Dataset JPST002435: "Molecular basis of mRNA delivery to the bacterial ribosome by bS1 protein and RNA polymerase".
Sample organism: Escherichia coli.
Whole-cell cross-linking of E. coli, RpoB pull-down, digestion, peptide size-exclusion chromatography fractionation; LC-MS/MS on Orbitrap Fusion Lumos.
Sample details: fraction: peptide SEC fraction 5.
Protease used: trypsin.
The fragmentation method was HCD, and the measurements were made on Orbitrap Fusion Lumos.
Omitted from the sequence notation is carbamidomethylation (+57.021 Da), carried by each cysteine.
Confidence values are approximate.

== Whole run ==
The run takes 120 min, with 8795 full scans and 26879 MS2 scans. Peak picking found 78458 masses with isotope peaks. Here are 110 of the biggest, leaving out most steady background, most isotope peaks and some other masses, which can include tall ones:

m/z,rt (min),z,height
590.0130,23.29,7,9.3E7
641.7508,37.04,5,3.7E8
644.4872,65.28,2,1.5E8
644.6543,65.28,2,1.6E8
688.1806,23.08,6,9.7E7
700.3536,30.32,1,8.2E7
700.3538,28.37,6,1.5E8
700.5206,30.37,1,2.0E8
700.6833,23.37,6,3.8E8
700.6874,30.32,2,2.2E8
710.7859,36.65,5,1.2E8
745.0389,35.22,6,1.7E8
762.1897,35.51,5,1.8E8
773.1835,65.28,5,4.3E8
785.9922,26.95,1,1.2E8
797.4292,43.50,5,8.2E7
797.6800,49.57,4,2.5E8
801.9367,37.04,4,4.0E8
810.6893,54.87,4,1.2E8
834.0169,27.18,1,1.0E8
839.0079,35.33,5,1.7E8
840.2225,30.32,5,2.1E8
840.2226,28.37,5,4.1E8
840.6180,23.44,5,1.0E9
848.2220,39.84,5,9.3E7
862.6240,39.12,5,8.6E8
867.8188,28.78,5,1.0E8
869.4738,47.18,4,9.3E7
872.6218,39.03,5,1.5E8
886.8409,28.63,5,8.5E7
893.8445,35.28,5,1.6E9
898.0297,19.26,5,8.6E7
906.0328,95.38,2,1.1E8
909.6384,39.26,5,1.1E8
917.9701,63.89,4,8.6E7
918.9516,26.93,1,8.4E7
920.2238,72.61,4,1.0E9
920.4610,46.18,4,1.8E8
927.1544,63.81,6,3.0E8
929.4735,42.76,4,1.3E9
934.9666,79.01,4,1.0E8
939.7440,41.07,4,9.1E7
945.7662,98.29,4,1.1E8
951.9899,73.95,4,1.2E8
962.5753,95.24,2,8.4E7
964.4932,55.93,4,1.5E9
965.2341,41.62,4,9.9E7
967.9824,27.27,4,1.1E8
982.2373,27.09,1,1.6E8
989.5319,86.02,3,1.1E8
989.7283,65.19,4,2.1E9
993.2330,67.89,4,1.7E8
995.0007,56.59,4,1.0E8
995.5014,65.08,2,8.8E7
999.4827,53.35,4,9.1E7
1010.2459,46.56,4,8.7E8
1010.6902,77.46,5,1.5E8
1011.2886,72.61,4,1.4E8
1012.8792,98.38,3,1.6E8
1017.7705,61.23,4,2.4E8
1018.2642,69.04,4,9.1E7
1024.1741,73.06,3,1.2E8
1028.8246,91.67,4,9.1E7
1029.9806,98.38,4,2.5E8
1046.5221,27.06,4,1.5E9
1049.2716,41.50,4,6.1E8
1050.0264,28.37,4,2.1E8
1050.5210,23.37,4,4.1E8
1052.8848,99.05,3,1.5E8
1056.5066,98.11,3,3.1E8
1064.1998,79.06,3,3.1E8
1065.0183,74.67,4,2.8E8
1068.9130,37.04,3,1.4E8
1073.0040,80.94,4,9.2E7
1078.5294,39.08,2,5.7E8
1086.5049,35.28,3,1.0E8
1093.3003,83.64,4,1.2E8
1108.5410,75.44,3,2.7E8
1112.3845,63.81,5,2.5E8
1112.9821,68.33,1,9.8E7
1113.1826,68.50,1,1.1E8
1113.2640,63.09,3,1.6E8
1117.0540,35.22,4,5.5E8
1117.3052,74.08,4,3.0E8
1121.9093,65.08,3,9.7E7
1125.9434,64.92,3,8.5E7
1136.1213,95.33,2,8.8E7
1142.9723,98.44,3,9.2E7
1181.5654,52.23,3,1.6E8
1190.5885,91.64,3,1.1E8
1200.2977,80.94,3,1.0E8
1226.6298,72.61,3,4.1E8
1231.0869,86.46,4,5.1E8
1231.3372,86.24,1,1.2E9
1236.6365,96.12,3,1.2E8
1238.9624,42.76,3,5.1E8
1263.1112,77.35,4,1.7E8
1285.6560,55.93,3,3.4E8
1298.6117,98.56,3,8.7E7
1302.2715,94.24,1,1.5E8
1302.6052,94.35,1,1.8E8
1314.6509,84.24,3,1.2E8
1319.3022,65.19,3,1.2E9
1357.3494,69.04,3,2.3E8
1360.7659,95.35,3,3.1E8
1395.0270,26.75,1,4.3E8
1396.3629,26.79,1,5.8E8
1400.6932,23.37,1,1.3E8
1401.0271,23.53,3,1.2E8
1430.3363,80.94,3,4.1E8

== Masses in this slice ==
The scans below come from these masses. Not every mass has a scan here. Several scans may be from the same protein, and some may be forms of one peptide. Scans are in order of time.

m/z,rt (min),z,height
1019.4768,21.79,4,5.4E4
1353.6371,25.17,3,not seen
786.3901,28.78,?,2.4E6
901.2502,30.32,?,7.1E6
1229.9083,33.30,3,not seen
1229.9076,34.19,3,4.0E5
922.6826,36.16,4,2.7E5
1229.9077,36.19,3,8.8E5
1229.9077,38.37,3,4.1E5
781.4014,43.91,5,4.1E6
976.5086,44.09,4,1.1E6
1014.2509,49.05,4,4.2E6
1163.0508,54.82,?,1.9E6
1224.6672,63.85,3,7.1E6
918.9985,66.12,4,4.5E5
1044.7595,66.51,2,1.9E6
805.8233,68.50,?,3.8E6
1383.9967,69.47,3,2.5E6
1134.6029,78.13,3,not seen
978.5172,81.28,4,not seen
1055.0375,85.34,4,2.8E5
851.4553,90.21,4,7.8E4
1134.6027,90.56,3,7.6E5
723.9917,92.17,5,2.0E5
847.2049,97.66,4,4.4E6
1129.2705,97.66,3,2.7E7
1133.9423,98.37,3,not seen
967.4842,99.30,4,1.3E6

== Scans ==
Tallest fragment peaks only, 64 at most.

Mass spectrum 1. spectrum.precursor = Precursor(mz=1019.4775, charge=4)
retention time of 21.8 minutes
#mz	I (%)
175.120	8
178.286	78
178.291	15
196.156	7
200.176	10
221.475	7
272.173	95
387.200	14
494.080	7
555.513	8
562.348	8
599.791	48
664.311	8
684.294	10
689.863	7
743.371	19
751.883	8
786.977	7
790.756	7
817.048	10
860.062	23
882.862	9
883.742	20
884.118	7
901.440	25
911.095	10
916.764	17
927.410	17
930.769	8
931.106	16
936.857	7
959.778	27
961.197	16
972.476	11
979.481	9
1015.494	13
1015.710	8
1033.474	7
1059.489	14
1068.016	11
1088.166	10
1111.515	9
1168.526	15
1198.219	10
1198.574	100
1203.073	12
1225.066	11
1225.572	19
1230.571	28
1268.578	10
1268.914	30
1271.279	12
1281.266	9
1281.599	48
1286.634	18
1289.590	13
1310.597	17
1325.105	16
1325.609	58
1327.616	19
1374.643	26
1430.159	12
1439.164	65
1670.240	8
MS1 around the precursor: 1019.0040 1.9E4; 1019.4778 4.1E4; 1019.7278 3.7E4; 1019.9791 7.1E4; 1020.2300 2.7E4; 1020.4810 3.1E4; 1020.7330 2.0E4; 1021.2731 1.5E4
What each peak is:
- y1 +R, 175.12
- y2 +P, 272.17
- y3 +D, 387.20
- y6 +EQV, 743.37
- y8 +SA, 901.44
- y9 +A, 972.48
- y11 +PE, 1198.57
- y11++, 599.79
- y12 +E, 1327.62
- y12++, 664.31
- y33+++, 1230.57
- b20++, 1168.53
- b21++ +I, 1225.07
- b21+++, 817.05
- b22++ +E, 1289.59
- b22+++, 860.06
- b23++ +A, 1325.11
- b23+++, 883.74
- b24++ +V, 1374.64
- b24+++, 916.76
- b25++ +E, 1439.16
- b25+++, 959.78
- b30+++, 1111.52
- b34+++, 1268.58
- y12-NH3, 1310.60
- y19-NH3++, 1059.49
- b25-H2O++, 1430.16
- b21++ M+1, 1225.57
- b34+++ M+1, 1268.91
Putative peptide: EQKTPEGQAPEEIIM[Oxidation]DQHEEIEAVEPEASAEQVDPR, 90%

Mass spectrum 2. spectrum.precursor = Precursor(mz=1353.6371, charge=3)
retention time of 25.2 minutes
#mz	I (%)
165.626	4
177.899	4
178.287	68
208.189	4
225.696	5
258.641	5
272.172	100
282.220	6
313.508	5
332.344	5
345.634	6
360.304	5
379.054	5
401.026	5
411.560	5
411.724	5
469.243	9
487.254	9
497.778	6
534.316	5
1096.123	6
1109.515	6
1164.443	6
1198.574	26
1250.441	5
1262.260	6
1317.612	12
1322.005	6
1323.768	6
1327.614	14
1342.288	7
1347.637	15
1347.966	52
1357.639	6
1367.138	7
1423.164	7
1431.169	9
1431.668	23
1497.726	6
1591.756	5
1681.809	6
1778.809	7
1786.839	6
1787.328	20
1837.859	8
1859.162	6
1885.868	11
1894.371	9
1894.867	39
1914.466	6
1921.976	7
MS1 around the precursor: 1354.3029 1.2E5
Compared with scan 1, this peptide measures about 15.99 Da lighter. The peaks in common include that scan's y2, y11 and y12. Moved by the same mass, divided by the ion's charge: that scan's b25++ to 1431.17.
What each peak is:
- y2 +PR, 272.17
- y11, 1198.57
- y12 +E, 1327.61
- y14 +AV, 1497.73
- y32++, 1786.84
- b4, 487.25
- b15, 1681.81
- b25++, 1431.17
- b32++, 1787.33
- b34++ +VD, 1894.37
- b4-H2O, 469.24
- b24-H2O++, 1357.64
- b34-NH3++, 1885.87
- precursor-H2O+++, 1347.64
- precursor-NH3+++, 1347.97
- b25++ M+1, 1431.67
- b34++ M+1, 1894.87
Putative peptide: EQKTPEGQAPEEIIMDQHEEIEAVEPEASAEQVDPR, 60%

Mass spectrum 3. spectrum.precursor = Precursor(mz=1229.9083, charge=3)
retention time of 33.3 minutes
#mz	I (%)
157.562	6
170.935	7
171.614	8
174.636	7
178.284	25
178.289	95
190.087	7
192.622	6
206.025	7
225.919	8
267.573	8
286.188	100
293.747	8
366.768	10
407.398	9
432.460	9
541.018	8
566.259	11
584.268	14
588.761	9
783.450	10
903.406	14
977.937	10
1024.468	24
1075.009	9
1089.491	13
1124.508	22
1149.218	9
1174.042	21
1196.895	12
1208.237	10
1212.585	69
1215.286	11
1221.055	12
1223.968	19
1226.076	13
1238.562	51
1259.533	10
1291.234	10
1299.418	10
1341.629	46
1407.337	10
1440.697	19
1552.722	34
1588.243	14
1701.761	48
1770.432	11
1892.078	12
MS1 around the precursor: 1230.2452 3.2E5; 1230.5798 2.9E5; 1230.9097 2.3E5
What each peak is:
- y2 +PR[Methyl], 286.19
- y11, 1212.59
- y12 +E, 1341.63
- y13 +V, 1440.70
- y19++, 1075.01
- y27++, 1552.72
- y28++ +A, 1588.24
- b6, 584.27
- b16++, 903.41
- b18++ +EI, 1024.47
- b20++ +EA, 1124.51
- b21++ +V, 1174.04
- b22++ +E, 1238.56
- b31++, 1701.76
- b6-H2O, 566.26
Putative peptide: TPEGQAPEEIIMDQHEEIEAVEPEASAEQVDPR[Methyl], 35%

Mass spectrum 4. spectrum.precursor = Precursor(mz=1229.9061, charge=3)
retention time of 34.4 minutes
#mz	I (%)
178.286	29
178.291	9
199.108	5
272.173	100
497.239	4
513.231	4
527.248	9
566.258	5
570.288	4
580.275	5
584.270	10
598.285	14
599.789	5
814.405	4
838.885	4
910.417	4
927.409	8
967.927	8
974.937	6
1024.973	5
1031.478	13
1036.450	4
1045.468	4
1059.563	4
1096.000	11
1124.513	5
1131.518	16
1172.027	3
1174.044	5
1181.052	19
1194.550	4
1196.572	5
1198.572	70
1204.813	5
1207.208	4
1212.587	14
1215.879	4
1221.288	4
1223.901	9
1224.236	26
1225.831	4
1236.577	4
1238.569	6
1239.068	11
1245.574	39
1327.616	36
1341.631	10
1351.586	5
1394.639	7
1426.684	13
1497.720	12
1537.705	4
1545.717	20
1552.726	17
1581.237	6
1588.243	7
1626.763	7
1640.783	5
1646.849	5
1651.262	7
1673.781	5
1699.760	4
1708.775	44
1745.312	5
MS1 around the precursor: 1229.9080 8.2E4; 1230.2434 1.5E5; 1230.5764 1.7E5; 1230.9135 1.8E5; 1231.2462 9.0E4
What each peak is:
- y2 +PR, 272.17
- y7, 814.41
- y11, 1198.57
- y11++, 599.79
- y12 +E, 1327.62
- y13 +V, 1426.68
- y14 +A, 1497.72
- y15 +E, 1626.76
- y27++, 1545.72
- y28++ +A, 1581.24
- y30++ +GQ, 1673.78
- y31++ +E[Methyl], 1745.31
- b2 +TP, 199.11
- b5 +E[Methyl]GQ, 527.25
- b6 +A, 598.29
- b16++, 910.42
- b17++ +E, 974.94
- b18++ +I, 1031.48
- b19++ +E, 1096.00
- b20++ +A, 1131.52
- b21++ +V, 1181.05
- b22++ +E, 1245.57
- b28++, 1537.71
- b30++ +QV, 1651.26
- b31++ +D, 1708.78
- b6-H2O, 580.28
- b22-H2O++, 1236.58
- b31-H2O++, 1699.76
- a6, 570.29
- precursor-H2O+++, 1223.90
- precursor-NH3+++, 1224.24
- int(PE[Methyl]GQA), 497.24
Putative peptide: TPE[Methyl]GQAPEEIIMDQHEEIEAVEPEASAEQVDPR, 40%; alternatively TPEGQAPEEIIMDQHE[Methyl]EIEAVEPEASAEQVDPR, 30%; alternatively TPEGQAPEEIIMDQHEE[Methyl]IEAVEPEASAEQVDPR, 5%

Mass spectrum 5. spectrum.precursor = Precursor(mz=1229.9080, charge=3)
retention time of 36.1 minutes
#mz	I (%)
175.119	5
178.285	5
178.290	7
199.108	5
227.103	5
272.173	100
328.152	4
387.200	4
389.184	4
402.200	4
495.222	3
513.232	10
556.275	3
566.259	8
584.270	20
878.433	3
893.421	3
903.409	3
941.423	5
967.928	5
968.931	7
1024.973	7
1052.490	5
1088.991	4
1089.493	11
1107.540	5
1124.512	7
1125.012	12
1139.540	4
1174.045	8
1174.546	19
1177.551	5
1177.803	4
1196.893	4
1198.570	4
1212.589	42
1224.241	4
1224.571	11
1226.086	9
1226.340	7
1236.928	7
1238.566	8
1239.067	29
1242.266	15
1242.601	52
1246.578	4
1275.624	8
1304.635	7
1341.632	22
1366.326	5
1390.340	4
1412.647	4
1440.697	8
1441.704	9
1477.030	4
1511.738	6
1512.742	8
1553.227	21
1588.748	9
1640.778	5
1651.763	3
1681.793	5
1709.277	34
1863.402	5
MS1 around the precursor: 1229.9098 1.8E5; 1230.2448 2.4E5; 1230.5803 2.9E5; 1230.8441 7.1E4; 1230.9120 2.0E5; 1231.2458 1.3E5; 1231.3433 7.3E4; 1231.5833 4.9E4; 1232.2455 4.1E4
What each peak is:
- y1 +R, 175.12
- y2 +P, 272.17
- y3 +D, 387.20
- y11, 1212.59
- y12 +E, 1341.63
- y13 +V, 1440.70
- y14 +A, 1511.74
- y15 +E, 1640.78
- b2 +TP, 199.11
- b3 +E, 328.15
- b5 +GQ, 513.23
- b6 +A, 584.27
- b10, 1052.49
- b16++, 903.41
- b17++ +E, 967.93
- b19++ +IE, 1088.99
- b20++ +A, 1124.51
- b21++ +V, 1174.05
- b22++ +E, 1238.57
- b5-H2O, 495.22
- b6-H2O, 566.26
- a6, 556.28
- precursor-NH3+++, 1224.24
- int(PE), 227.10
- b20++ M+1, 1125.01
- b21++ M+1, 1174.55
- precursor-NH3+++ M+1, 1224.57
- y13 M+1, 1441.70
- y14 M+1, 1512.74
Putative peptide: TPEGQAPEEIIMDQHEEIEAVEPE[Methyl]ASAEQVDPR, 20%; alternatively TPEGQAPEEIIMDQHEEIEAVEPEASAE[Methyl]QVDPR, 20%

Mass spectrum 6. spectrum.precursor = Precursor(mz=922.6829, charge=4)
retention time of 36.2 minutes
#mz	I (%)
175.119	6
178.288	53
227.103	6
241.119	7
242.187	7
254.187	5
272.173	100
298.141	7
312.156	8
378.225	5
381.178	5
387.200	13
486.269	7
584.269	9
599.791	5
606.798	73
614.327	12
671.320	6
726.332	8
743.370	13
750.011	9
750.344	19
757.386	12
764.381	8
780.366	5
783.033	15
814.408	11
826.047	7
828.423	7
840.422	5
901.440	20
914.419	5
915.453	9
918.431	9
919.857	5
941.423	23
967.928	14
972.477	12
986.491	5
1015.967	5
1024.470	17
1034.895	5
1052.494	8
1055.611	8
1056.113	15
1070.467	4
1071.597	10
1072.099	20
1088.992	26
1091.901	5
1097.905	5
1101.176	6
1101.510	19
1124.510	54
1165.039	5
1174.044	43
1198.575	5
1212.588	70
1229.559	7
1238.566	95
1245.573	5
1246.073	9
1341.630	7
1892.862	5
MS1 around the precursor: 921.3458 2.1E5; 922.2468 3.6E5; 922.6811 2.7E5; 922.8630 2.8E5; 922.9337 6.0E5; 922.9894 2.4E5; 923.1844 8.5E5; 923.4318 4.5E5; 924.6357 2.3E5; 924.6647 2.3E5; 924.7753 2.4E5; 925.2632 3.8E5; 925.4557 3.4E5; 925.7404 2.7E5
Compared with scan 1, the neutral mass is about 387.18 Da lighter. Recurring here: that scan's y1, y2, y3, y6, y8 and y9.
What each peak is:
- y1 +R, 175.12
- y2 +P, 272.17
- y3 +D, 387.20
- y4 +V, 486.27
- y5 +Q, 614.33
- y6 +E, 743.37
- y7 +A, 814.41
- y8 +S, 901.44
- y9 +A, 972.48
- y11 +PE[Methyl], 1212.59
- y11++, 606.80
- y12 +E, 1341.63
- y12++, 671.32
- b6, 584.27
- b10, 1052.49
- b17++, 967.93
- b18++ +I, 1024.47
- b19++ +E, 1088.99
- b20++ +A, 1124.51
- b21++ +V, 1174.04
- b22++ +E, 1238.57
- b21-H2O++, 1165.04
- b22-H2O++, 1229.56
- precursor-NH3++++, 918.43
- int(PE), 227.10
- int(PE[Methyl]), 241.12
- int(APE), 298.14
- int(PE[Methyl]A), 312.16
Putative peptide: TPEGQAPEEIIMDQHEEIEAVEPE[Methyl]ASAEQVDPR, 65%; alternatively TPEGQAPEEIIMDQHEEIEAVE[Methyl]PEASAEQVDPR, 5%

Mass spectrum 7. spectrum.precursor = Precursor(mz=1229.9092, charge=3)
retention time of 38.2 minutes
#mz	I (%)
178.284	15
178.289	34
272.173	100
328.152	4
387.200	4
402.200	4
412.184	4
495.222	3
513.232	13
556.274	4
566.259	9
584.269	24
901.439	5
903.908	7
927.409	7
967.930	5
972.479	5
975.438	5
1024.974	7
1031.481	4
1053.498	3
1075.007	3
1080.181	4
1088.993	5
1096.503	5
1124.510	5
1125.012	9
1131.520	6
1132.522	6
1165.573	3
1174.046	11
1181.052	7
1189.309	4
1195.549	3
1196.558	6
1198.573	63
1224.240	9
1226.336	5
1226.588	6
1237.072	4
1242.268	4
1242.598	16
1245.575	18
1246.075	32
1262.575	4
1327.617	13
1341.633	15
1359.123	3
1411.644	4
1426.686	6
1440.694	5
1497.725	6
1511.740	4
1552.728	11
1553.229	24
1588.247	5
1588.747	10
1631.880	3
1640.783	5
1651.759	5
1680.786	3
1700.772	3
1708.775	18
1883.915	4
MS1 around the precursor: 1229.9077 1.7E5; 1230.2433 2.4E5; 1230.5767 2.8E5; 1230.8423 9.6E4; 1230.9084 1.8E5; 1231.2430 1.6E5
Relative to scan 1, the neutral mass is about 387.18 Da lighter. Recurring here: that scan's y2, y3, y8, y9 and y11. Moved by the same mass, divided by the ion's charge: that scan's b25++ to 1245.58 (b22++ here).
What each peak is:
- y2 +PR, 272.17
- y3 +D, 387.20
- y8, 901.44
- y9 +A, 972.48
- y11 +PE, 1198.57
- y12 +E[Methyl], 1341.63
- y13 +V, 1440.69
- y14 +A, 1511.74
- y15 +E, 1640.78
- y19++, 1075.01
- y21++ +DQ, 1196.56
- y27++, 1552.73
- y28++ +A, 1588.25
- y30++ +GQ, 1680.79
- b3 +TPE, 328.15
- b5 +GQ, 513.23
- b6 +A, 584.27
- b11, 1165.57
- b13 +MD, 1411.64
- b17++, 967.93
- b19++ +IE, 1088.99
- b20++ +A, 1124.51
- b21++ +V, 1174.05
- b22++ +E[Methyl], 1245.58
- b31++, 1708.78
- b5-H2O, 495.22
- b6-H2O, 566.26
- b22-NH3++, 1237.07
- a6, 556.27
- precursor-NH3+++, 1224.24
- int(PEGQ), 412.18
- b20++ M+1, 1125.01
- b22++ M+1, 1246.08
- y27++ M+1, 1553.23
- y28++ M+1, 1588.75
Putative peptide: TPEGQAPEEIIMDQHEEIEAVE[Methyl]PEASAEQVDPR, 65%; alternatively TPEGQAPEEIIMDQHEEIE[Methyl]AVEPEASAEQVDPR, 20%

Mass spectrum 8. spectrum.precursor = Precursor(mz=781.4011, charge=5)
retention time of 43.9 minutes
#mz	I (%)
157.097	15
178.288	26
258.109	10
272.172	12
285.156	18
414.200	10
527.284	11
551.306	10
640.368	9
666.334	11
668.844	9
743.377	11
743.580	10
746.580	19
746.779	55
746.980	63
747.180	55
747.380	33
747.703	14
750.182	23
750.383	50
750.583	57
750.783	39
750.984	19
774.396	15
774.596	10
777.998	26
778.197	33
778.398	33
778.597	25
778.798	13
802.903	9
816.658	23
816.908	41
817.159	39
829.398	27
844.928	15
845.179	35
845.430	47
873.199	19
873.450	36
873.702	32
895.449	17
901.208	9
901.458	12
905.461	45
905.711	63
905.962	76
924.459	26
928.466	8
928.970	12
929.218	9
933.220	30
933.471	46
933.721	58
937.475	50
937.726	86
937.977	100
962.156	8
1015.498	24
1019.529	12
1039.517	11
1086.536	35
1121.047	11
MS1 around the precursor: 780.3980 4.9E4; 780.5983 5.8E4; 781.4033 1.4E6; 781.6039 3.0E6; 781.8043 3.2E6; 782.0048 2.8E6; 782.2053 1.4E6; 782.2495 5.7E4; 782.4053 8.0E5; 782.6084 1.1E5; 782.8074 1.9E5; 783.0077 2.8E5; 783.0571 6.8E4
What each peak is:
- y2 +PR, 272.17
- y5 +AAH, 551.31
- y6 +D, 666.33
- y7 +Y, 829.40
- y8 +V, 928.47
- y9 +S, 1015.50
- y10 +A, 1086.54
- y12++ +HL, 668.84
- y18++, 1039.52
- y19++ +Y, 1121.05
- y19+++, 747.70
- y23+++, 895.45
- y24+++ +S, 924.46
- y25+++ +L, 962.16
- y33^5, 750.18
- b2 +GV, 157.10
- b3 +Q, 285.16
- b4 +E, 414.20
- b5 +L, 527.28
- b6 +L, 640.37
- b10, 1019.53
- precursor-NH3^5, 778.00
- y33^5 M+1, 750.38
- y33^5 M+2, 750.58
- y33^5 M+3, 750.78
- precursor-NH3^5 M+1, 778.20
- precursor-NH3^5 M+2, 778.40
- precursor-NH3^5 M+3, 778.60
Putative peptide: GVQELLGHANLSTTQIYTHLDFQHLASVYDAAHPR, 99%

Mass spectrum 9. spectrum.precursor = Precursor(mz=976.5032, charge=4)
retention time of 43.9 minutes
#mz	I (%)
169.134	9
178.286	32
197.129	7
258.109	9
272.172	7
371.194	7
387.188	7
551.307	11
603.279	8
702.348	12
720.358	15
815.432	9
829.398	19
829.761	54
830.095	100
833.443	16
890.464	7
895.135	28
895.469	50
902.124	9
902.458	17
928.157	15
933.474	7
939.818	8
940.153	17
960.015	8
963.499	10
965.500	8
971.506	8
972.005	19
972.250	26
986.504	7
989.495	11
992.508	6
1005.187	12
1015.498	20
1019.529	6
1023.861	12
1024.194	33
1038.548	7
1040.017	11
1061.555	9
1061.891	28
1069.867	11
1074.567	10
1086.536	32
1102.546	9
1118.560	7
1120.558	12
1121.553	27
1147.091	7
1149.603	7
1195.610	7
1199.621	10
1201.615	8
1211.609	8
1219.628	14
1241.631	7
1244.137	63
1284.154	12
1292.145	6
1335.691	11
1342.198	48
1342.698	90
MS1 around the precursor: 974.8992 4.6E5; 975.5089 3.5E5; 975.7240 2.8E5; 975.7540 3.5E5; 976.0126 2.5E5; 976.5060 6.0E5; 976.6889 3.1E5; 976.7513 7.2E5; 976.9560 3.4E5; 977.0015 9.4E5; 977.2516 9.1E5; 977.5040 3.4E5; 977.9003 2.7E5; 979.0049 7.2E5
Same neutral mass as scan 8, in a different charge state and at about the same time. Recurring here: that scan's b10, y2, y5, y7, y9 and y10.
What each peak is:
- y2 +PR, 272.17
- y5 +AAH, 551.31
- y7 +YD, 829.40
- y9 +SV, 1015.50
- y10 +A, 1086.54
- y11 +L, 1199.62
- y21++, 1241.63
- y22++ +T, 1292.15
- b10, 1019.53
- b23++, 1284.15
- b24+++ +H, 902.12
- b25+++ +L, 939.82
- b26+++ +A, 963.50
- b27+++ +S, 992.51
- b22-NH3++, 1211.61
- precursor-NH3++++, 972.25
- int(DAA), 258.11
- int(QEL), 371.19
- b24+++ M+1, 902.46
- b25+++ M+1, 940.15
Putative peptide: GVQELLGHANLSTTQIYTHLDFQHLASVYDAAHPR, 90%

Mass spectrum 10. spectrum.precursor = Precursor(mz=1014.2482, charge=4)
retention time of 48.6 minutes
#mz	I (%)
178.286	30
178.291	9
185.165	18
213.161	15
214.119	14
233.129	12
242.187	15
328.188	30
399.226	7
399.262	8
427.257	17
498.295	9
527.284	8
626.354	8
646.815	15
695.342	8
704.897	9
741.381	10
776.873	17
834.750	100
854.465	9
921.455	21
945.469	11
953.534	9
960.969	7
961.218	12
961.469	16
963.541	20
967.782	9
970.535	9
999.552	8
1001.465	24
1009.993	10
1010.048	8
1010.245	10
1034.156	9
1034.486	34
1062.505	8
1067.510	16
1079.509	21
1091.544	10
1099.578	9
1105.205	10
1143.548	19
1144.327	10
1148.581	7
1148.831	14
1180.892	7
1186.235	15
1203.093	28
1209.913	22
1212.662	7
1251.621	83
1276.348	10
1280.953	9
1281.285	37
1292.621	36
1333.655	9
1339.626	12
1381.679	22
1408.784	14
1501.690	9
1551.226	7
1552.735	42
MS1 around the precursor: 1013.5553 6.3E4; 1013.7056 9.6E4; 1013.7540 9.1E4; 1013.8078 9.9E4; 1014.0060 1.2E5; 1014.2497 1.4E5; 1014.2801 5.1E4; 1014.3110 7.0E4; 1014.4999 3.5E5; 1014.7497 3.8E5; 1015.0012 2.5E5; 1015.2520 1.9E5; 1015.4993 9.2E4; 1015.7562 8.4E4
What each peak is:
- y9, 970.54
- y10 +E, 1099.58
- y11 +I, 1212.66
- y13 +PV, 1408.78
- y13++, 704.90
- y26+++, 967.78
- y27++ +T, 1501.69
- y27+++, 1001.47
- y28++ +V, 1551.23
- y28+++, 1034.49
- y29+++ +V, 1067.51
- y30+++ +L, 1105.21
- y31+++ +D, 1143.55
- y32+++ +Q, 1186.24
- y33+++ +A, 1209.91
- y35+++ +DV, 1281.29
- b2 +LV, 213.16
- b3 +D, 328.19
- b4 +V, 427.26
- b5 +A, 498.30
- b6 +Q, 626.35
- b7 +D, 741.38
- b8 +L, 854.47
- b9 +V, 953.53
- b33+++, 1180.89
- a2, 185.17
- a4, 399.26
- precursor-NH3++++, 1009.99
- int(VIEG), 399.23
- precursor-NH3++++ M+1, 1010.25
Putative peptide: LVDVAQDLVVTEDDCGTHEGIM[Oxidation]MTPVIEGGDVKEPLR, 90%

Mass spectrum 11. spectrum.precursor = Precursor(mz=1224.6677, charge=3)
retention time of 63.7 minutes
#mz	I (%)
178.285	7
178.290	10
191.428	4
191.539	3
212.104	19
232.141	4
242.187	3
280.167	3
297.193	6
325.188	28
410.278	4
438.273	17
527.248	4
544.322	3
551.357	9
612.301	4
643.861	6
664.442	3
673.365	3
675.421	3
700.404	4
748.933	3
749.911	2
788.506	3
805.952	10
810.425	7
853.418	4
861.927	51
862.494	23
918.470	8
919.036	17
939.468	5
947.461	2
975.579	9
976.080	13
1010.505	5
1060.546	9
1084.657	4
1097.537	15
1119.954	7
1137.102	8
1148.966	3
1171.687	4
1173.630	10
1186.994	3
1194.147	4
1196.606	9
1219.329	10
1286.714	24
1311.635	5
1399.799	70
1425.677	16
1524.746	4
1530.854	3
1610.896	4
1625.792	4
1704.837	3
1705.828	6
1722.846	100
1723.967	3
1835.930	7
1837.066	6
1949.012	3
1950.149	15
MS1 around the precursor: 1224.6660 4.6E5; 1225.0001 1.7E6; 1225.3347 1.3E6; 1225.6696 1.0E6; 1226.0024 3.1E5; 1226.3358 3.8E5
What each peak is:
- y2 +GR, 232.14
- y5 +QAL, 544.32
- y6 +E, 673.37
- y7 +H, 810.43
- y8 +E, 939.47
- y9 +A, 1010.51
- y10 +S, 1097.54
- y11 +V, 1196.61
- y12 +D, 1311.64
- y13 +N, 1425.68
- y14 +V, 1524.75
- y15 +T, 1625.79
- y16 +P, 1722.85
- y16++, 861.93
- y17 +I, 1835.93
- y17++, 918.47
- y18 +L, 1949.01
- y21++ +PNI, 1137.10
- y28++, 1530.85
- b6, 612.30
- b9 +PTH, 947.46
- b10 +I, 1060.55
- b11 +L, 1173.63
- b12 +I, 1286.71
- b12++, 643.86
- b13 +I, 1399.80
- b13++, 700.40
- b14++ +P, 748.93
- b15 +N, 1610.90
- b15++, 805.95
- b16 +I, 1723.97
- b16++, 862.49
- b17 +L, 1837.07
- b17++, 919.04
- b18 +I, 1950.15
- b18++, 975.58
- y16-H2O, 1704.84
- y16-NH3, 1705.83
- y16-NH3++, 853.42
- int(PN), 212.10
- int(IPN), 325.19
- int(IIPN), 438.27
- int(PTVND), 527.25
- int(PNILI), 551.36
- int(PTHILI), 675.42
- b18++ M+1, 976.08
Putative peptide: DISPQAPTHILIIPNILIPTVNDVSAEHEQALGR, 98%

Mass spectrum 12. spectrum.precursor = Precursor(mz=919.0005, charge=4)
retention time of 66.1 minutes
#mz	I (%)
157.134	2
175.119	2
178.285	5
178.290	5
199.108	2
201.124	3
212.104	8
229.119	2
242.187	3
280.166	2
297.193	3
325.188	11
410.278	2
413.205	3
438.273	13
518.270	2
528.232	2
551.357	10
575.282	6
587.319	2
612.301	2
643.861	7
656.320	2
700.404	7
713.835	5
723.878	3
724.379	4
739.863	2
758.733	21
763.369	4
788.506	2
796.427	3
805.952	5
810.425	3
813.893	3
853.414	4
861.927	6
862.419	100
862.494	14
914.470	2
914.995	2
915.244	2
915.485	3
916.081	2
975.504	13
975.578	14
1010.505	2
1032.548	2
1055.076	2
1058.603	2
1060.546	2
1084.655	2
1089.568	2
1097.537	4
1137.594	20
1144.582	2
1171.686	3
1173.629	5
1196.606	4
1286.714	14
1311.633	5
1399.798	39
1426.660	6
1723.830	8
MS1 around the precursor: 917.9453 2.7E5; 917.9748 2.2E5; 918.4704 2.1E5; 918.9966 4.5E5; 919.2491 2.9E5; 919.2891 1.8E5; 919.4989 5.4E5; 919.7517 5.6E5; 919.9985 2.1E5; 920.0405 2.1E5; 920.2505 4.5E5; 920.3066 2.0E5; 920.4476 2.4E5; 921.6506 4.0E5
Compared with scan 11, the neutral mass is about 0.99 Da heavier. The peaks in common include scan 11's b15++, b16++, b18++, y7, y9, y10, y11 and y12. Shifted by that mass, divided by the ion's charge: scan 11's y13 to 1426.66, y16 to 1723.83, y16++ to 862.42, y21++ to 1137.59.
What each peak is:
- y1 +R, 175.12
- y7, 810.43
- y9 +AE, 1010.51
- y10 +S, 1097.54
- y11 +V, 1196.61
- y12 +D, 1311.63
- y12++, 656.32
- y13 +N[Deamidated], 1426.66
- y13++, 713.84
- y14++ +V, 763.37
- y15++ +T, 813.89
- y16 +P, 1723.83
- y16++, 862.42
- y16+++, 575.28
- y18++ +LI, 975.50
- y21++ +PNI, 1137.59
- y21+++, 758.73
- y22+++ +I, 796.43
- b2 +DI, 229.12
- b4 +SP, 413.21
- b6 +QA, 612.30
- b10, 1060.55
- b11 +L, 1173.63
- b11++, 587.32
- b12 +I, 1286.71
- b12++, 643.86
- b13 +I, 1399.80
- b13++, 700.40
- b15++ +PN, 805.95
- b16++ +I, 862.49
- b18++ +LI, 975.58
- y16-H2O++, 853.41
- a2, 201.12
- a10, 1032.55
- int(PT), 199.11
- int(PN), 212.10
- int(IPN), 325.19
- int(IIPN), 438.27
- int(PTVN[Deamidated]D), 528.23
- int(PNILI), 551.36
Putative peptide: DISPQAPTHILIIPNILIPTVN[Deamidated]DVSAEHEQALGR, 99%

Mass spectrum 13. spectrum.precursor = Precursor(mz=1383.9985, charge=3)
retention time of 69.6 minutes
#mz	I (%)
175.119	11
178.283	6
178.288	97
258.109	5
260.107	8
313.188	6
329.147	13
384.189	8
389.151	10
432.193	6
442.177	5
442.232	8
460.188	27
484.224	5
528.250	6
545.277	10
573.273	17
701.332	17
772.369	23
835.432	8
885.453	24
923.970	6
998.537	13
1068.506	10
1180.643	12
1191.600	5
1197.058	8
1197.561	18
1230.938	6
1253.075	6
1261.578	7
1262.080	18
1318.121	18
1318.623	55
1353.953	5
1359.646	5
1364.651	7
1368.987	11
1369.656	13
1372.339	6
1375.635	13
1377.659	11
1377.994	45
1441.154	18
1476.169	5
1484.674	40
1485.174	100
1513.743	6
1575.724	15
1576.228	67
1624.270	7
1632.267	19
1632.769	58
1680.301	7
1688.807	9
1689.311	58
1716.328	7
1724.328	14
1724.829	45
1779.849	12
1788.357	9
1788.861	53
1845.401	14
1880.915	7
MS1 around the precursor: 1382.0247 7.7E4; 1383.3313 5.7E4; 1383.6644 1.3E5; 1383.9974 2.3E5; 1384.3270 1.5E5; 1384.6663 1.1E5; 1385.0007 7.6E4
What each peak is: none
Putative peptide: none found

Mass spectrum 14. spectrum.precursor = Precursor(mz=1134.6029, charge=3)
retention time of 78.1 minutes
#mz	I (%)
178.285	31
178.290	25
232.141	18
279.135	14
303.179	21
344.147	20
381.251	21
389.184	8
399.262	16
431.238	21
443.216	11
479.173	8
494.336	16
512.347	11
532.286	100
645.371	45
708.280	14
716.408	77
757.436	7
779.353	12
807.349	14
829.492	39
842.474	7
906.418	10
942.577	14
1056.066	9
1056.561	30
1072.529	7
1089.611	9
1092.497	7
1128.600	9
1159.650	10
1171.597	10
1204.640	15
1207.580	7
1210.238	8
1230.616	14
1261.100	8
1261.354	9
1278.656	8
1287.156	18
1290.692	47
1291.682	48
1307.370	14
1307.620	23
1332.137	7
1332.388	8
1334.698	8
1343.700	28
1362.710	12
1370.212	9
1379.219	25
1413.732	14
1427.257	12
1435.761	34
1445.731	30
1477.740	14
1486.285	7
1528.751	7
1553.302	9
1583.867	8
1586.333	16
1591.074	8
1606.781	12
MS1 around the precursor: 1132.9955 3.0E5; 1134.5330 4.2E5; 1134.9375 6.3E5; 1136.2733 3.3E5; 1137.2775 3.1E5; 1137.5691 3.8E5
What each peak is:
- y2 +GR, 232.14
- y3 +A, 303.18
- y4 +Q, 431.24
- y5 +T, 532.29
- y6 +I, 645.37
- y7 +A, 716.41
- y8 +L, 829.49
- y9 +L, 942.58
- y10 +M[Oxidation], 1089.61
- y11 +D, 1204.64
- y12 +S, 1291.68
- y13 +A, 1362.71
- y14 +D, 1477.74
- y15 +E, 1606.78
- y20++, 1056.56
- y27++, 1445.73
- b4, 399.26
- b5 +L, 512.35
- b11, 1159.65
- b12 +M, 1290.69
- b15 +PPV, 1583.87
- b20++, 1056.07
- b23++ +SDM[Oxidation], 1230.62
- b24++ +L, 1287.16
- b25++ +L, 1343.70
- b26++ +A, 1379.22
- b27++ +I, 1435.76
- b28++ +T, 1486.29
- y14-CH4SO, 1413.73
- b4-H2O, 381.25
- b5-H2O, 494.34
- b24-NH3++, 1278.66
- b25-H2O++, 1334.70
- b26-H2O++, 1370.21
- b27-NH3++, 1427.26
- precursor-H2O+++, 1128.60
Putative peptide: ALITLPENAHVMPPVVIEDASDM[Oxidation]LLAITQAGR, 99%

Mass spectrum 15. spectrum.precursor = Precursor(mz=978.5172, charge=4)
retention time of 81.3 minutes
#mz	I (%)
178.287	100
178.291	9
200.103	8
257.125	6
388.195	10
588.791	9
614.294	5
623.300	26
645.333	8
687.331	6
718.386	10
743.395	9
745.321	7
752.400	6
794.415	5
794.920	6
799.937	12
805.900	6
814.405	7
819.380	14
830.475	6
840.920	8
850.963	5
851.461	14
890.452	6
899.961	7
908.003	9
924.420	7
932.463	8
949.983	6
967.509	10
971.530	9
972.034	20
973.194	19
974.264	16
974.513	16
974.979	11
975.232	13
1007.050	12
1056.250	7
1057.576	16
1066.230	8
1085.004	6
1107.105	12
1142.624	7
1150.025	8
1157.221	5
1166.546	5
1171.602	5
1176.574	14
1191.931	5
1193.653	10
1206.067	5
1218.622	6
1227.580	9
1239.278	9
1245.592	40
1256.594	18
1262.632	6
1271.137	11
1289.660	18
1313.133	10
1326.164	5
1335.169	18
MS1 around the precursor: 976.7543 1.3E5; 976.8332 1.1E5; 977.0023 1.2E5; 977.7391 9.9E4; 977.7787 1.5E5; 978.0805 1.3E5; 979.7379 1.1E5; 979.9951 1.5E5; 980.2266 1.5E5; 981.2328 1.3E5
What each peak is:
- y7, 718.39
- y11, 1218.62
- y12 +A, 1289.66
- y12++, 645.33
- y15++ +AQV, 794.42
- y16++ +I, 850.96
- y18++ +QI, 971.53
- y19++ +A, 1007.05
- y20++ +T, 1057.58
- y21++ +V, 1107.11
- y22++ +A, 1142.62
- y31+++, 1056.25
- b7, 745.32
- b16++, 814.41
- b19++ +AVT, 949.98
- b16-NH3++, 805.90
- b17-H2O++, 840.92
- b18-H2O++, 890.45
- precursor-NH3++++, 974.26
- y15++ M+1, 794.92
- precursor-NH3++++ M+1, 974.51
Putative peptide: MGNAEIEPPKSISTATAVTAQIIAQVASHIYGGTTINR, 90%

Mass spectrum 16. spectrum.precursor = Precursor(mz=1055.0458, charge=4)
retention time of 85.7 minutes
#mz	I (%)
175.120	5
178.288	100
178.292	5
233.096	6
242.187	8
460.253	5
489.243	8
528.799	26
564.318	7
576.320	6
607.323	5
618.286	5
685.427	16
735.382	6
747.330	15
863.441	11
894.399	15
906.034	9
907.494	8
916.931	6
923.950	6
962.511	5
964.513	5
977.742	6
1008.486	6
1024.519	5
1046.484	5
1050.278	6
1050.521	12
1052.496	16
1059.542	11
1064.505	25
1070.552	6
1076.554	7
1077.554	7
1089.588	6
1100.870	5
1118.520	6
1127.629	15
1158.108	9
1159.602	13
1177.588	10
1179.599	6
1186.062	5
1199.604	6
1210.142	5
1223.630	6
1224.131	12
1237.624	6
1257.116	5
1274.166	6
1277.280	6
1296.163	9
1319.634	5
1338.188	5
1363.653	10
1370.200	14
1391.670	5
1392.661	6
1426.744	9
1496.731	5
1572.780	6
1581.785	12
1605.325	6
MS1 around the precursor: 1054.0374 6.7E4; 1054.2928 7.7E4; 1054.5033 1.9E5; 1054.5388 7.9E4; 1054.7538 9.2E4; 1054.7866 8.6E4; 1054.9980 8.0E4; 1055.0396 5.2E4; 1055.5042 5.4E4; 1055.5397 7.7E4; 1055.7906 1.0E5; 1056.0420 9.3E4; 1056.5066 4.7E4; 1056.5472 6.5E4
What each peak is:
- y5, 576.32
- y10++, 528.80
- y11 +A, 1127.63
- y11++, 564.32
- b11, 1159.60
- b22++, 1158.11
- b23++ +M, 1223.63
- y21-H2O++, 1070.55
- b30-NH3++, 1572.78
- b23++ M+1, 1224.13
Putative peptide: FGVEVIAETNVPLDPNVHQAIAMVESDDVAPGNVLGIMQK, 60%
Likely interfering peptide: TM[Oxidation]YATLEEAIDAAREEFLADNPGIDAEDANVQQFNAQK (4+, m/z 1054.50): y4 460.25, y5 607.32, y6 735.38, y7 863.44, y8 962.51, y9 1076.55, y12 1391.67

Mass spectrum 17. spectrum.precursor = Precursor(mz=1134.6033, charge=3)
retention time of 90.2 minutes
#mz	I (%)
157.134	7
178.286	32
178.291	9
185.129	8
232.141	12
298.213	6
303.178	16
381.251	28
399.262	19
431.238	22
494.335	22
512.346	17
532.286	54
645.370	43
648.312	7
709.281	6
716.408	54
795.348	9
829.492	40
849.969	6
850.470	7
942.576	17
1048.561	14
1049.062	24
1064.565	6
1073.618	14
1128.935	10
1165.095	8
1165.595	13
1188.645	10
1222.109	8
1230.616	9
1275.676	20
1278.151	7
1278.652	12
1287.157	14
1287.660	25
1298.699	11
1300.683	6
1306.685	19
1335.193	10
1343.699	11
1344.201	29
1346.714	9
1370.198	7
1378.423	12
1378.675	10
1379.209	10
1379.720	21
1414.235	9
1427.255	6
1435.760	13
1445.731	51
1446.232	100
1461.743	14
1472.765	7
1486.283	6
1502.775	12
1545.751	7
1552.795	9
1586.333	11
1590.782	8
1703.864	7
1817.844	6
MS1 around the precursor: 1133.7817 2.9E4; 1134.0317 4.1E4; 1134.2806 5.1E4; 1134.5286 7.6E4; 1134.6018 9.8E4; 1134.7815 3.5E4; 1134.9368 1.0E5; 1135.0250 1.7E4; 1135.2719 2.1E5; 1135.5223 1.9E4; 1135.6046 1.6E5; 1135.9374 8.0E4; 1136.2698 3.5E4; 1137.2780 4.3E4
Same precursor as scan 14, but 12 min later. A modification may sit on another residue here, which would move the fragments between the two sites. The peaks in common include that scan's y3, y4, y5, y6, y7, y8, y9 and y27++.
What each peak is:
- y2 +GR, 232.14
- y3 +A, 303.18
- y4 +Q, 431.24
- y5 +T, 532.29
- y6 +I, 645.37
- y7 +A, 716.41
- y8 +L, 829.49
- y9 +L, 942.58
- y10 +M, 1073.62
- y11 +D, 1188.65
- y12 +S, 1275.68
- y13 +A, 1346.71
- y14 +D, 1461.74
- y15 +E, 1590.78
- y16 +I, 1703.86
- y20++, 1048.56
- y27++, 1445.73
- y29++ +TL, 1552.80
- b2 +AL, 185.13
- b3 +I, 298.21
- b4 +T, 399.26
- b5 +L, 512.35
- b12, 1306.69
- b16++, 849.97
- b22++, 1165.10
- b23++ +M, 1230.62
- b24++ +L, 1287.16
- b25++ +L, 1343.70
- b26++ +A, 1379.21
- b27++ +I, 1435.76
- b28++ +T, 1486.28
- b4-H2O, 381.25
- b5-H2O, 494.34
- b23-NH3++, 1222.11
- b24-H2O++, 1278.15
- b24-NH3++, 1278.65
- b25-NH3++, 1335.19
- b27-NH3++, 1427.26
- a2, 157.13
- precursor-NH3+++, 1128.94
- int(PENAHV), 648.31
- b16++ M+1, 850.47
- y20++ M+1, 1049.06
- b22++ M+1, 1165.60
- b24++ M+1, 1287.66
- b25++ M+1, 1344.20
- b26++ M+1, 1379.72
- y27++ M+1, 1446.23
Putative peptide: ALITLPENAHVM[Oxidation]PPVVIEDASDMLLAITQAGR, 99%

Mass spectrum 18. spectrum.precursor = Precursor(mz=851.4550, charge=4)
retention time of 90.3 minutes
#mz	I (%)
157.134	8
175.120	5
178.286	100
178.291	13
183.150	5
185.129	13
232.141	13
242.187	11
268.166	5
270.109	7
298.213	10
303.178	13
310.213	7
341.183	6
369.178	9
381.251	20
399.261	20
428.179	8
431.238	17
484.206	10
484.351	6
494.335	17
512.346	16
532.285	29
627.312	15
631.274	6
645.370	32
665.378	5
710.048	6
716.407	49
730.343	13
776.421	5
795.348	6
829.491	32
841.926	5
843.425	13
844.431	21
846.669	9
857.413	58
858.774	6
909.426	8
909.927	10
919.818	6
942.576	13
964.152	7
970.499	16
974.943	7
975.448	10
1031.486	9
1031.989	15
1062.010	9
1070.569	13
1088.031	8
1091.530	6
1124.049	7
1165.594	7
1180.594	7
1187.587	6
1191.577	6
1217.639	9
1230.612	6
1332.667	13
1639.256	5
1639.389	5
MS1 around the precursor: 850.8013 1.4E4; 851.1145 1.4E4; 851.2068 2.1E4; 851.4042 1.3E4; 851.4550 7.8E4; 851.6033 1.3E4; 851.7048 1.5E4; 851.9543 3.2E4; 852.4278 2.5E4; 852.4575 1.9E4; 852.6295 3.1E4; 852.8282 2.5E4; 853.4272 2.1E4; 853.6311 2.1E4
What each peak is:
- y1 +R, 175.12
- y2 +G, 232.14
- y3 +A, 303.18
- y4 +Q, 431.24
- y5 +T, 532.29
- y6 +I, 645.37
- y7 +A, 716.41
- y8 +L, 829.49
- y9 +L, 942.58
- y27+++, 964.15
- b2 +AL, 185.13
- b3 +I, 298.21
- b4 +T, 399.26
- b5 +L, 512.35
- b23++, 1230.61
- b4-H2O, 381.25
- b5-H2O, 494.34
- a2, 157.13
- a5, 484.35
Putative peptide: ALITLPENAHVMPPVVIEDASDM[Oxidation]LLAITQAGR as its M+1 isotope, 50%; alternatively ALITLPENAHVM[Oxidation]PPVVIEDASDMLLAITQAGR as its M+1 isotope, 35%

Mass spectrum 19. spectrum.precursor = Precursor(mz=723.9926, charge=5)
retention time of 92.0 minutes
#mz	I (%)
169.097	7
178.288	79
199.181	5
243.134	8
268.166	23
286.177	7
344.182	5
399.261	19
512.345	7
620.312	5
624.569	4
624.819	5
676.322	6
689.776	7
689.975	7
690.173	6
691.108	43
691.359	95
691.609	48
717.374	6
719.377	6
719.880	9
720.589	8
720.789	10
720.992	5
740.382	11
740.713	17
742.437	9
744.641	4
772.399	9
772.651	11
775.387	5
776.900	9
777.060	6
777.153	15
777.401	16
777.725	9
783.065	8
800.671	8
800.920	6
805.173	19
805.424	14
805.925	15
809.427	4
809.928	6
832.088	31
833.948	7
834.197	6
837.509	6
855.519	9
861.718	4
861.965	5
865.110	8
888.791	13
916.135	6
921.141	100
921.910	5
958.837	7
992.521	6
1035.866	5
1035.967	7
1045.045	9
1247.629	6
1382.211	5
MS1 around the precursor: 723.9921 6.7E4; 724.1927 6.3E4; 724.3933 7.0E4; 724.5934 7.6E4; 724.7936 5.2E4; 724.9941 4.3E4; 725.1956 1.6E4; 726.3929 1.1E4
What each peak is:
- y6, 676.32
- y7 +V, 775.39
- y14++, 809.43
- y19+++, 740.38
- y20+++ +Q, 783.07
- y21++ +F, 1247.63
- y21+++, 832.09
- y22+++ +V, 865.11
- y23+++ +A, 888.79
- y24+++ +P, 921.14
- y25+++ +L, 958.84
- y26+++ +T, 992.52
- b3 +ATL, 286.18
- b4 +L, 399.26
- b5 +I, 512.35
- b7 +ET, 742.44
- b8 +L, 855.52
- y14-NH3++, 800.92
- b3-H2O, 268.17
- b8-H2O, 837.51
- precursor-NH3^5, 720.59
- int(IET), 344.18
- precursor-NH3^5 M+1, 720.79
- precursor-NH3^5 M+2, 720.99
- y19+++ M+1, 740.71
- y14++ M+1, 809.93
Putative peptide: ATLLIETLPAVFQMDEILHALRDHIVGLNCGR, 90%

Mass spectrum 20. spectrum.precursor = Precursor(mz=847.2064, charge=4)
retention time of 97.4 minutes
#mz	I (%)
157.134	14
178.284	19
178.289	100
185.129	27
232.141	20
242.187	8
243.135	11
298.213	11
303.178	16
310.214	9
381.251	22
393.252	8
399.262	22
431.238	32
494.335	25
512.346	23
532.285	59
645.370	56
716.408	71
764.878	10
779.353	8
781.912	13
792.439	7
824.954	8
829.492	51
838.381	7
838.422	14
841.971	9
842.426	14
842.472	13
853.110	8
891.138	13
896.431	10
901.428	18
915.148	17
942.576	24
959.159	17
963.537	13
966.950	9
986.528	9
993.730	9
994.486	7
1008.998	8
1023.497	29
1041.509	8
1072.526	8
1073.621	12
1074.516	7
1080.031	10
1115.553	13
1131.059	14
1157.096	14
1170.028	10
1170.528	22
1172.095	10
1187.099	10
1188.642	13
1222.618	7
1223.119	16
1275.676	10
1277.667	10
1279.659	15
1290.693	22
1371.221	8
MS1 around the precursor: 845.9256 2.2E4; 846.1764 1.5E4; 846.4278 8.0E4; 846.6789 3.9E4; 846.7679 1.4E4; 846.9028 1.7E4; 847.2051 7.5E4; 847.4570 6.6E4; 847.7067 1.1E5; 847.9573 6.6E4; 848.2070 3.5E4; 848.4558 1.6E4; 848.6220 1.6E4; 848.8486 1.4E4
Compared with scan 14, this peptide measures about 15.99 Da lighter. Shared peaks include that scan's y2, y3, y4, y5, y6, y7, y8 and y9. Moved by the same mass, divided by the ion's charge: that scan's b23++ to 1222.62, b26++ to 1371.22, y10 to 1073.62, y11 to 1188.64, y12 to 1275.68.
What each peak is:
- y2 +GR, 232.14
- y3 +A, 303.18
- y4 +Q, 431.24
- y5 +T, 532.29
- y6 +I, 645.37
- y7 +A, 716.41
- y8 +L, 829.49
- y9 +L, 942.58
- y10 +M, 1073.62
- y11 +D, 1188.64
- y12 +S, 1275.68
- b2 +AL, 185.13
- b3 +I, 298.21
- b4 +T, 399.26
- b5 +L, 512.35
- b12, 1290.69
- b15++ +PPV, 792.44
- b16++ +V, 841.97
- b22++, 1157.10
- b23++ +M, 1222.62
- b26++ +LLA, 1371.22
- b4-H2O, 381.25
- b5-H2O, 494.34
- a2, 157.13
- int(IE), 243.14
- int(PPVV), 393.25
- b16++ M+1, 842.47
- b23++ M+1, 1223.12
Putative peptide: ALITLPENAHVMPPVVIEDASDMLLAITQAGR, 99%

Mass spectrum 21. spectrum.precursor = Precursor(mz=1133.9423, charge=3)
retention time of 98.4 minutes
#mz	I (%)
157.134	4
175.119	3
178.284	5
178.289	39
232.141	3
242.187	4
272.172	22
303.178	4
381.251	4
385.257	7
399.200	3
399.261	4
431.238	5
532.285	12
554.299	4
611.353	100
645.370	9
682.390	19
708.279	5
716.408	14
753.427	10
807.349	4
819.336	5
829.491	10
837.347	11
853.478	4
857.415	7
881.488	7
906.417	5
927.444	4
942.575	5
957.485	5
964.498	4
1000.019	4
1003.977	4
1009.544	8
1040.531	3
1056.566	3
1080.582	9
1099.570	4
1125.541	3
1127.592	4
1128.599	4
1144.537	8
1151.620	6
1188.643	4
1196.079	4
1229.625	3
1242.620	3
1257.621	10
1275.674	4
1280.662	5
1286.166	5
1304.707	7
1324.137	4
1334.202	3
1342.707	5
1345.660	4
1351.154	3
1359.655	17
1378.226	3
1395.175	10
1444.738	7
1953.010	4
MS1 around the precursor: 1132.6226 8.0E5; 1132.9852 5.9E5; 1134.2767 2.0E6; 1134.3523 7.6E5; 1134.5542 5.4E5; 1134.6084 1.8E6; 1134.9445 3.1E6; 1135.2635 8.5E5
What each peak is:
- y1 +R, 175.12
- y2 +G, 232.14
- y3 +A, 303.18
- y4 +Q, 431.24
- y5 +T, 532.29
- y6 +I, 645.37
- y7 +A, 716.41
- y8 +L, 829.49
- y9 +L, 942.58
- y11 +DM, 1188.64
- y12 +S, 1275.67
- y27++, 1444.74
- b4, 399.26
- b12, 1304.71
- b23++, 1229.63
- b24++ +L, 1286.17
- b25++ +L, 1342.71
- b26++ +A, 1378.23
- b4-H2O, 381.25
- b25-NH3++, 1334.20
- a2, 157.13
Putative peptide: ALITLPE[Methyl]NAHVMPPVVIEDASDMLLAITQAGR, 35%

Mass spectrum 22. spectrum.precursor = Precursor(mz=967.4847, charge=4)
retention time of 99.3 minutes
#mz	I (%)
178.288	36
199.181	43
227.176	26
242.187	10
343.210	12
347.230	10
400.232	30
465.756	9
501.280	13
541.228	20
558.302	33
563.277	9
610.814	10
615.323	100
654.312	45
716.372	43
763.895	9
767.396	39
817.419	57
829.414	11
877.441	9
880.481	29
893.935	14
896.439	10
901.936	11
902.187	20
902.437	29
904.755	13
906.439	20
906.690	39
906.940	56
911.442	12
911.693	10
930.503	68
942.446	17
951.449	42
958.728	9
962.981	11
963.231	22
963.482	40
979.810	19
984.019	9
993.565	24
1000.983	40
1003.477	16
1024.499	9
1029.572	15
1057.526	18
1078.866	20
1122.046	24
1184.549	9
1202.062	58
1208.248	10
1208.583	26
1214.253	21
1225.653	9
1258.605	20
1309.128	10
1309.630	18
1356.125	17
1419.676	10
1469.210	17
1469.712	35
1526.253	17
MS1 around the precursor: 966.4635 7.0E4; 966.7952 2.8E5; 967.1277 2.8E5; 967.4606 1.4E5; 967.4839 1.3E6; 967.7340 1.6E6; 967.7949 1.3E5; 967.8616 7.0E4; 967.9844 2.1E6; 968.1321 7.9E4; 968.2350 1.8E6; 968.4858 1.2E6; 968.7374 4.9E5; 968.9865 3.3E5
What each peak is:
- y3 +PAR, 343.21
- y4 +G, 400.23
- y5 +T, 501.28
- y6 +G, 558.30
- y7 +G, 615.32
- y8 +T, 716.37
- y9 +T, 817.42
- y10 +L, 930.50
- y10++, 465.76
- y11 +V, 1029.57
- y15++, 763.90
- y16++ +M, 829.41
- y17++ +E, 893.94
- y18++ +D, 951.45
- y19++ +V, 1000.98
- y20++ +L, 1057.53
- y21++ +E, 1122.05
- y22++ +C, 1202.06
- y23++ +L, 1258.61
- y24++ +T, 1309.13
- y33+++, 1214.25
- b2 +LI, 227.18
- b7, 767.40
- b8 +I, 880.48
- b9 +I, 993.57
- b24++, 1419.68
- b25++ +V, 1469.21
- y18-H2O++, 942.45
- a2, 199.18
- precursor-H2O++++, 962.98
- precursor-NH3++++, 963.23
- int(PDEQA), 541.23
- int(PDEQAI), 654.31
- precursor-NH3++++ M+1, 963.48
- y24++ M+1, 1309.63
- b25++ M+1, 1469.71
Putative peptide: LIPDEQAIIEQTLCELVDEMSCHLVLTTGGTGPAR, 99%

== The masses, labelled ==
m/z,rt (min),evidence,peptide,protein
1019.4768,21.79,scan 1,EQKTPEGQAPEEIIM[Oxidation]DQHEEIEAVEPEASAEQVDPR,grpE
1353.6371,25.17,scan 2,EQKTPEGQAPEEIIMDQHEEIEAVEPEASAEQVDPR (uncertain),"grpE, if the peptide is right"
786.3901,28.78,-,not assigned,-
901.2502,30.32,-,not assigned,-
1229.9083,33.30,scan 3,TPEGQAPEEIIMDQHEEIEAVEPEASAEQVDPR[Methyl] (only a guess),"grpE, if the peptide is right"
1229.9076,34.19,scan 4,TPE[Methyl]GQAPEEIIMDQHEEIEAVEPEASAEQVDPR (only a guess),"grpE, if the peptide is right"
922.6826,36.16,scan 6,TPEGQAPEEIIMDQHEEIEAVEPE[Methyl]ASAEQVDPR (uncertain),"grpE, if the peptide is right"
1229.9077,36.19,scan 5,TPEGQAPEEIIMDQHEEIEAVEPE[Methyl]ASAEQVDPR (only a guess),"grpE, if the peptide is right"
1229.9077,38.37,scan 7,TPEGQAPEEIIMDQHEEIEAVE[Methyl]PEASAEQVDPR (site uncertain),grpE
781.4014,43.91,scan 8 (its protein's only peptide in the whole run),GVQELLGHANLSTTQIYTHLDFQHLASVYDAAHPR,xerC (rests on one peptide)
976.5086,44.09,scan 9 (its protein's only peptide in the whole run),GVQELLGHANLSTTQIYTHLDFQHLASVYDAAHPR,xerC (rests on one peptide)
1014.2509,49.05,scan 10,LVDVAQDLVVTEDDCGTHEGIM[Oxidation]MTPVIEGGDVKEPLR,rpoC
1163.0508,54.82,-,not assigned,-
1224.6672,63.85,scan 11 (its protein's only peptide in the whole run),DISPQAPTHILIIPNILIPTVNDVSAEHEQALGR,hinT (rests on one peptide)
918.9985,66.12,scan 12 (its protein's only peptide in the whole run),DISPQAPTHILIIPNILIPTVN[Deamidated]DVSAEHEQALGR,hinT (rests on one peptide)
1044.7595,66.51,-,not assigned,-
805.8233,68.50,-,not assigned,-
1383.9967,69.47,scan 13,not assigned,-
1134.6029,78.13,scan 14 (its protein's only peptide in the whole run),ALITLPENAHVMPPVVIEDASDM[Oxidation]LLAITQAGR,parC (rests on one peptide)
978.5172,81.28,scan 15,MGNAEIEPPKSISTATAVTAQIIAQVASHIYGGTTINR,nrdD
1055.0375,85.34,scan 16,FGVEVIAETNVPLDPNVHQAIAMVESDDVAPGNVLGIMQK (uncertain),"grpE, if the peptide is right"
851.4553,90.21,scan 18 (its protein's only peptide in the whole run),ALITLPENAHVMPPVVIEDASDM[Oxidation]LLAITQAGR as its M+1 isotope (site uncertain),parC (rests on one peptide)
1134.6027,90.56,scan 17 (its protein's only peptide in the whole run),ALITLPENAHVM[Oxidation]PPVVIEDASDMLLAITQAGR,parC (rests on one peptide)
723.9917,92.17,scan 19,ATLLIETLPAVFQMDEILHALRDHIVGLNCGR,aceB
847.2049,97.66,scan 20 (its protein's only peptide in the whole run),ALITLPENAHVMPPVVIEDASDMLLAITQAGR,parC (rests on one peptide)
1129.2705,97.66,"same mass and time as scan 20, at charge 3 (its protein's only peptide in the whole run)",ALITLPENAHVMPPVVIEDASDMLLAITQAGR,parC (rests on one peptide)
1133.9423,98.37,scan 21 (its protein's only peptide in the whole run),ALITLPE[Methyl]NAHVMPPVVIEDASDMLLAITQAGR (only a guess),"parC, if the peptide is right (rests on one peptide)"
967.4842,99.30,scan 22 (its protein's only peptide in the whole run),LIPDEQAIIEQTLCELVDEMSCHLVLTTGGTGPAR,mog (rests on one peptide)

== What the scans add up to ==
- Scans 1 and 7: 2 peptides of Protein GrpE (grpE, Q7ABI1). These scans cover residues 5-40 of its 197 residues. Scans 2, 3, 4, 5, 6 and 16 may belong here too.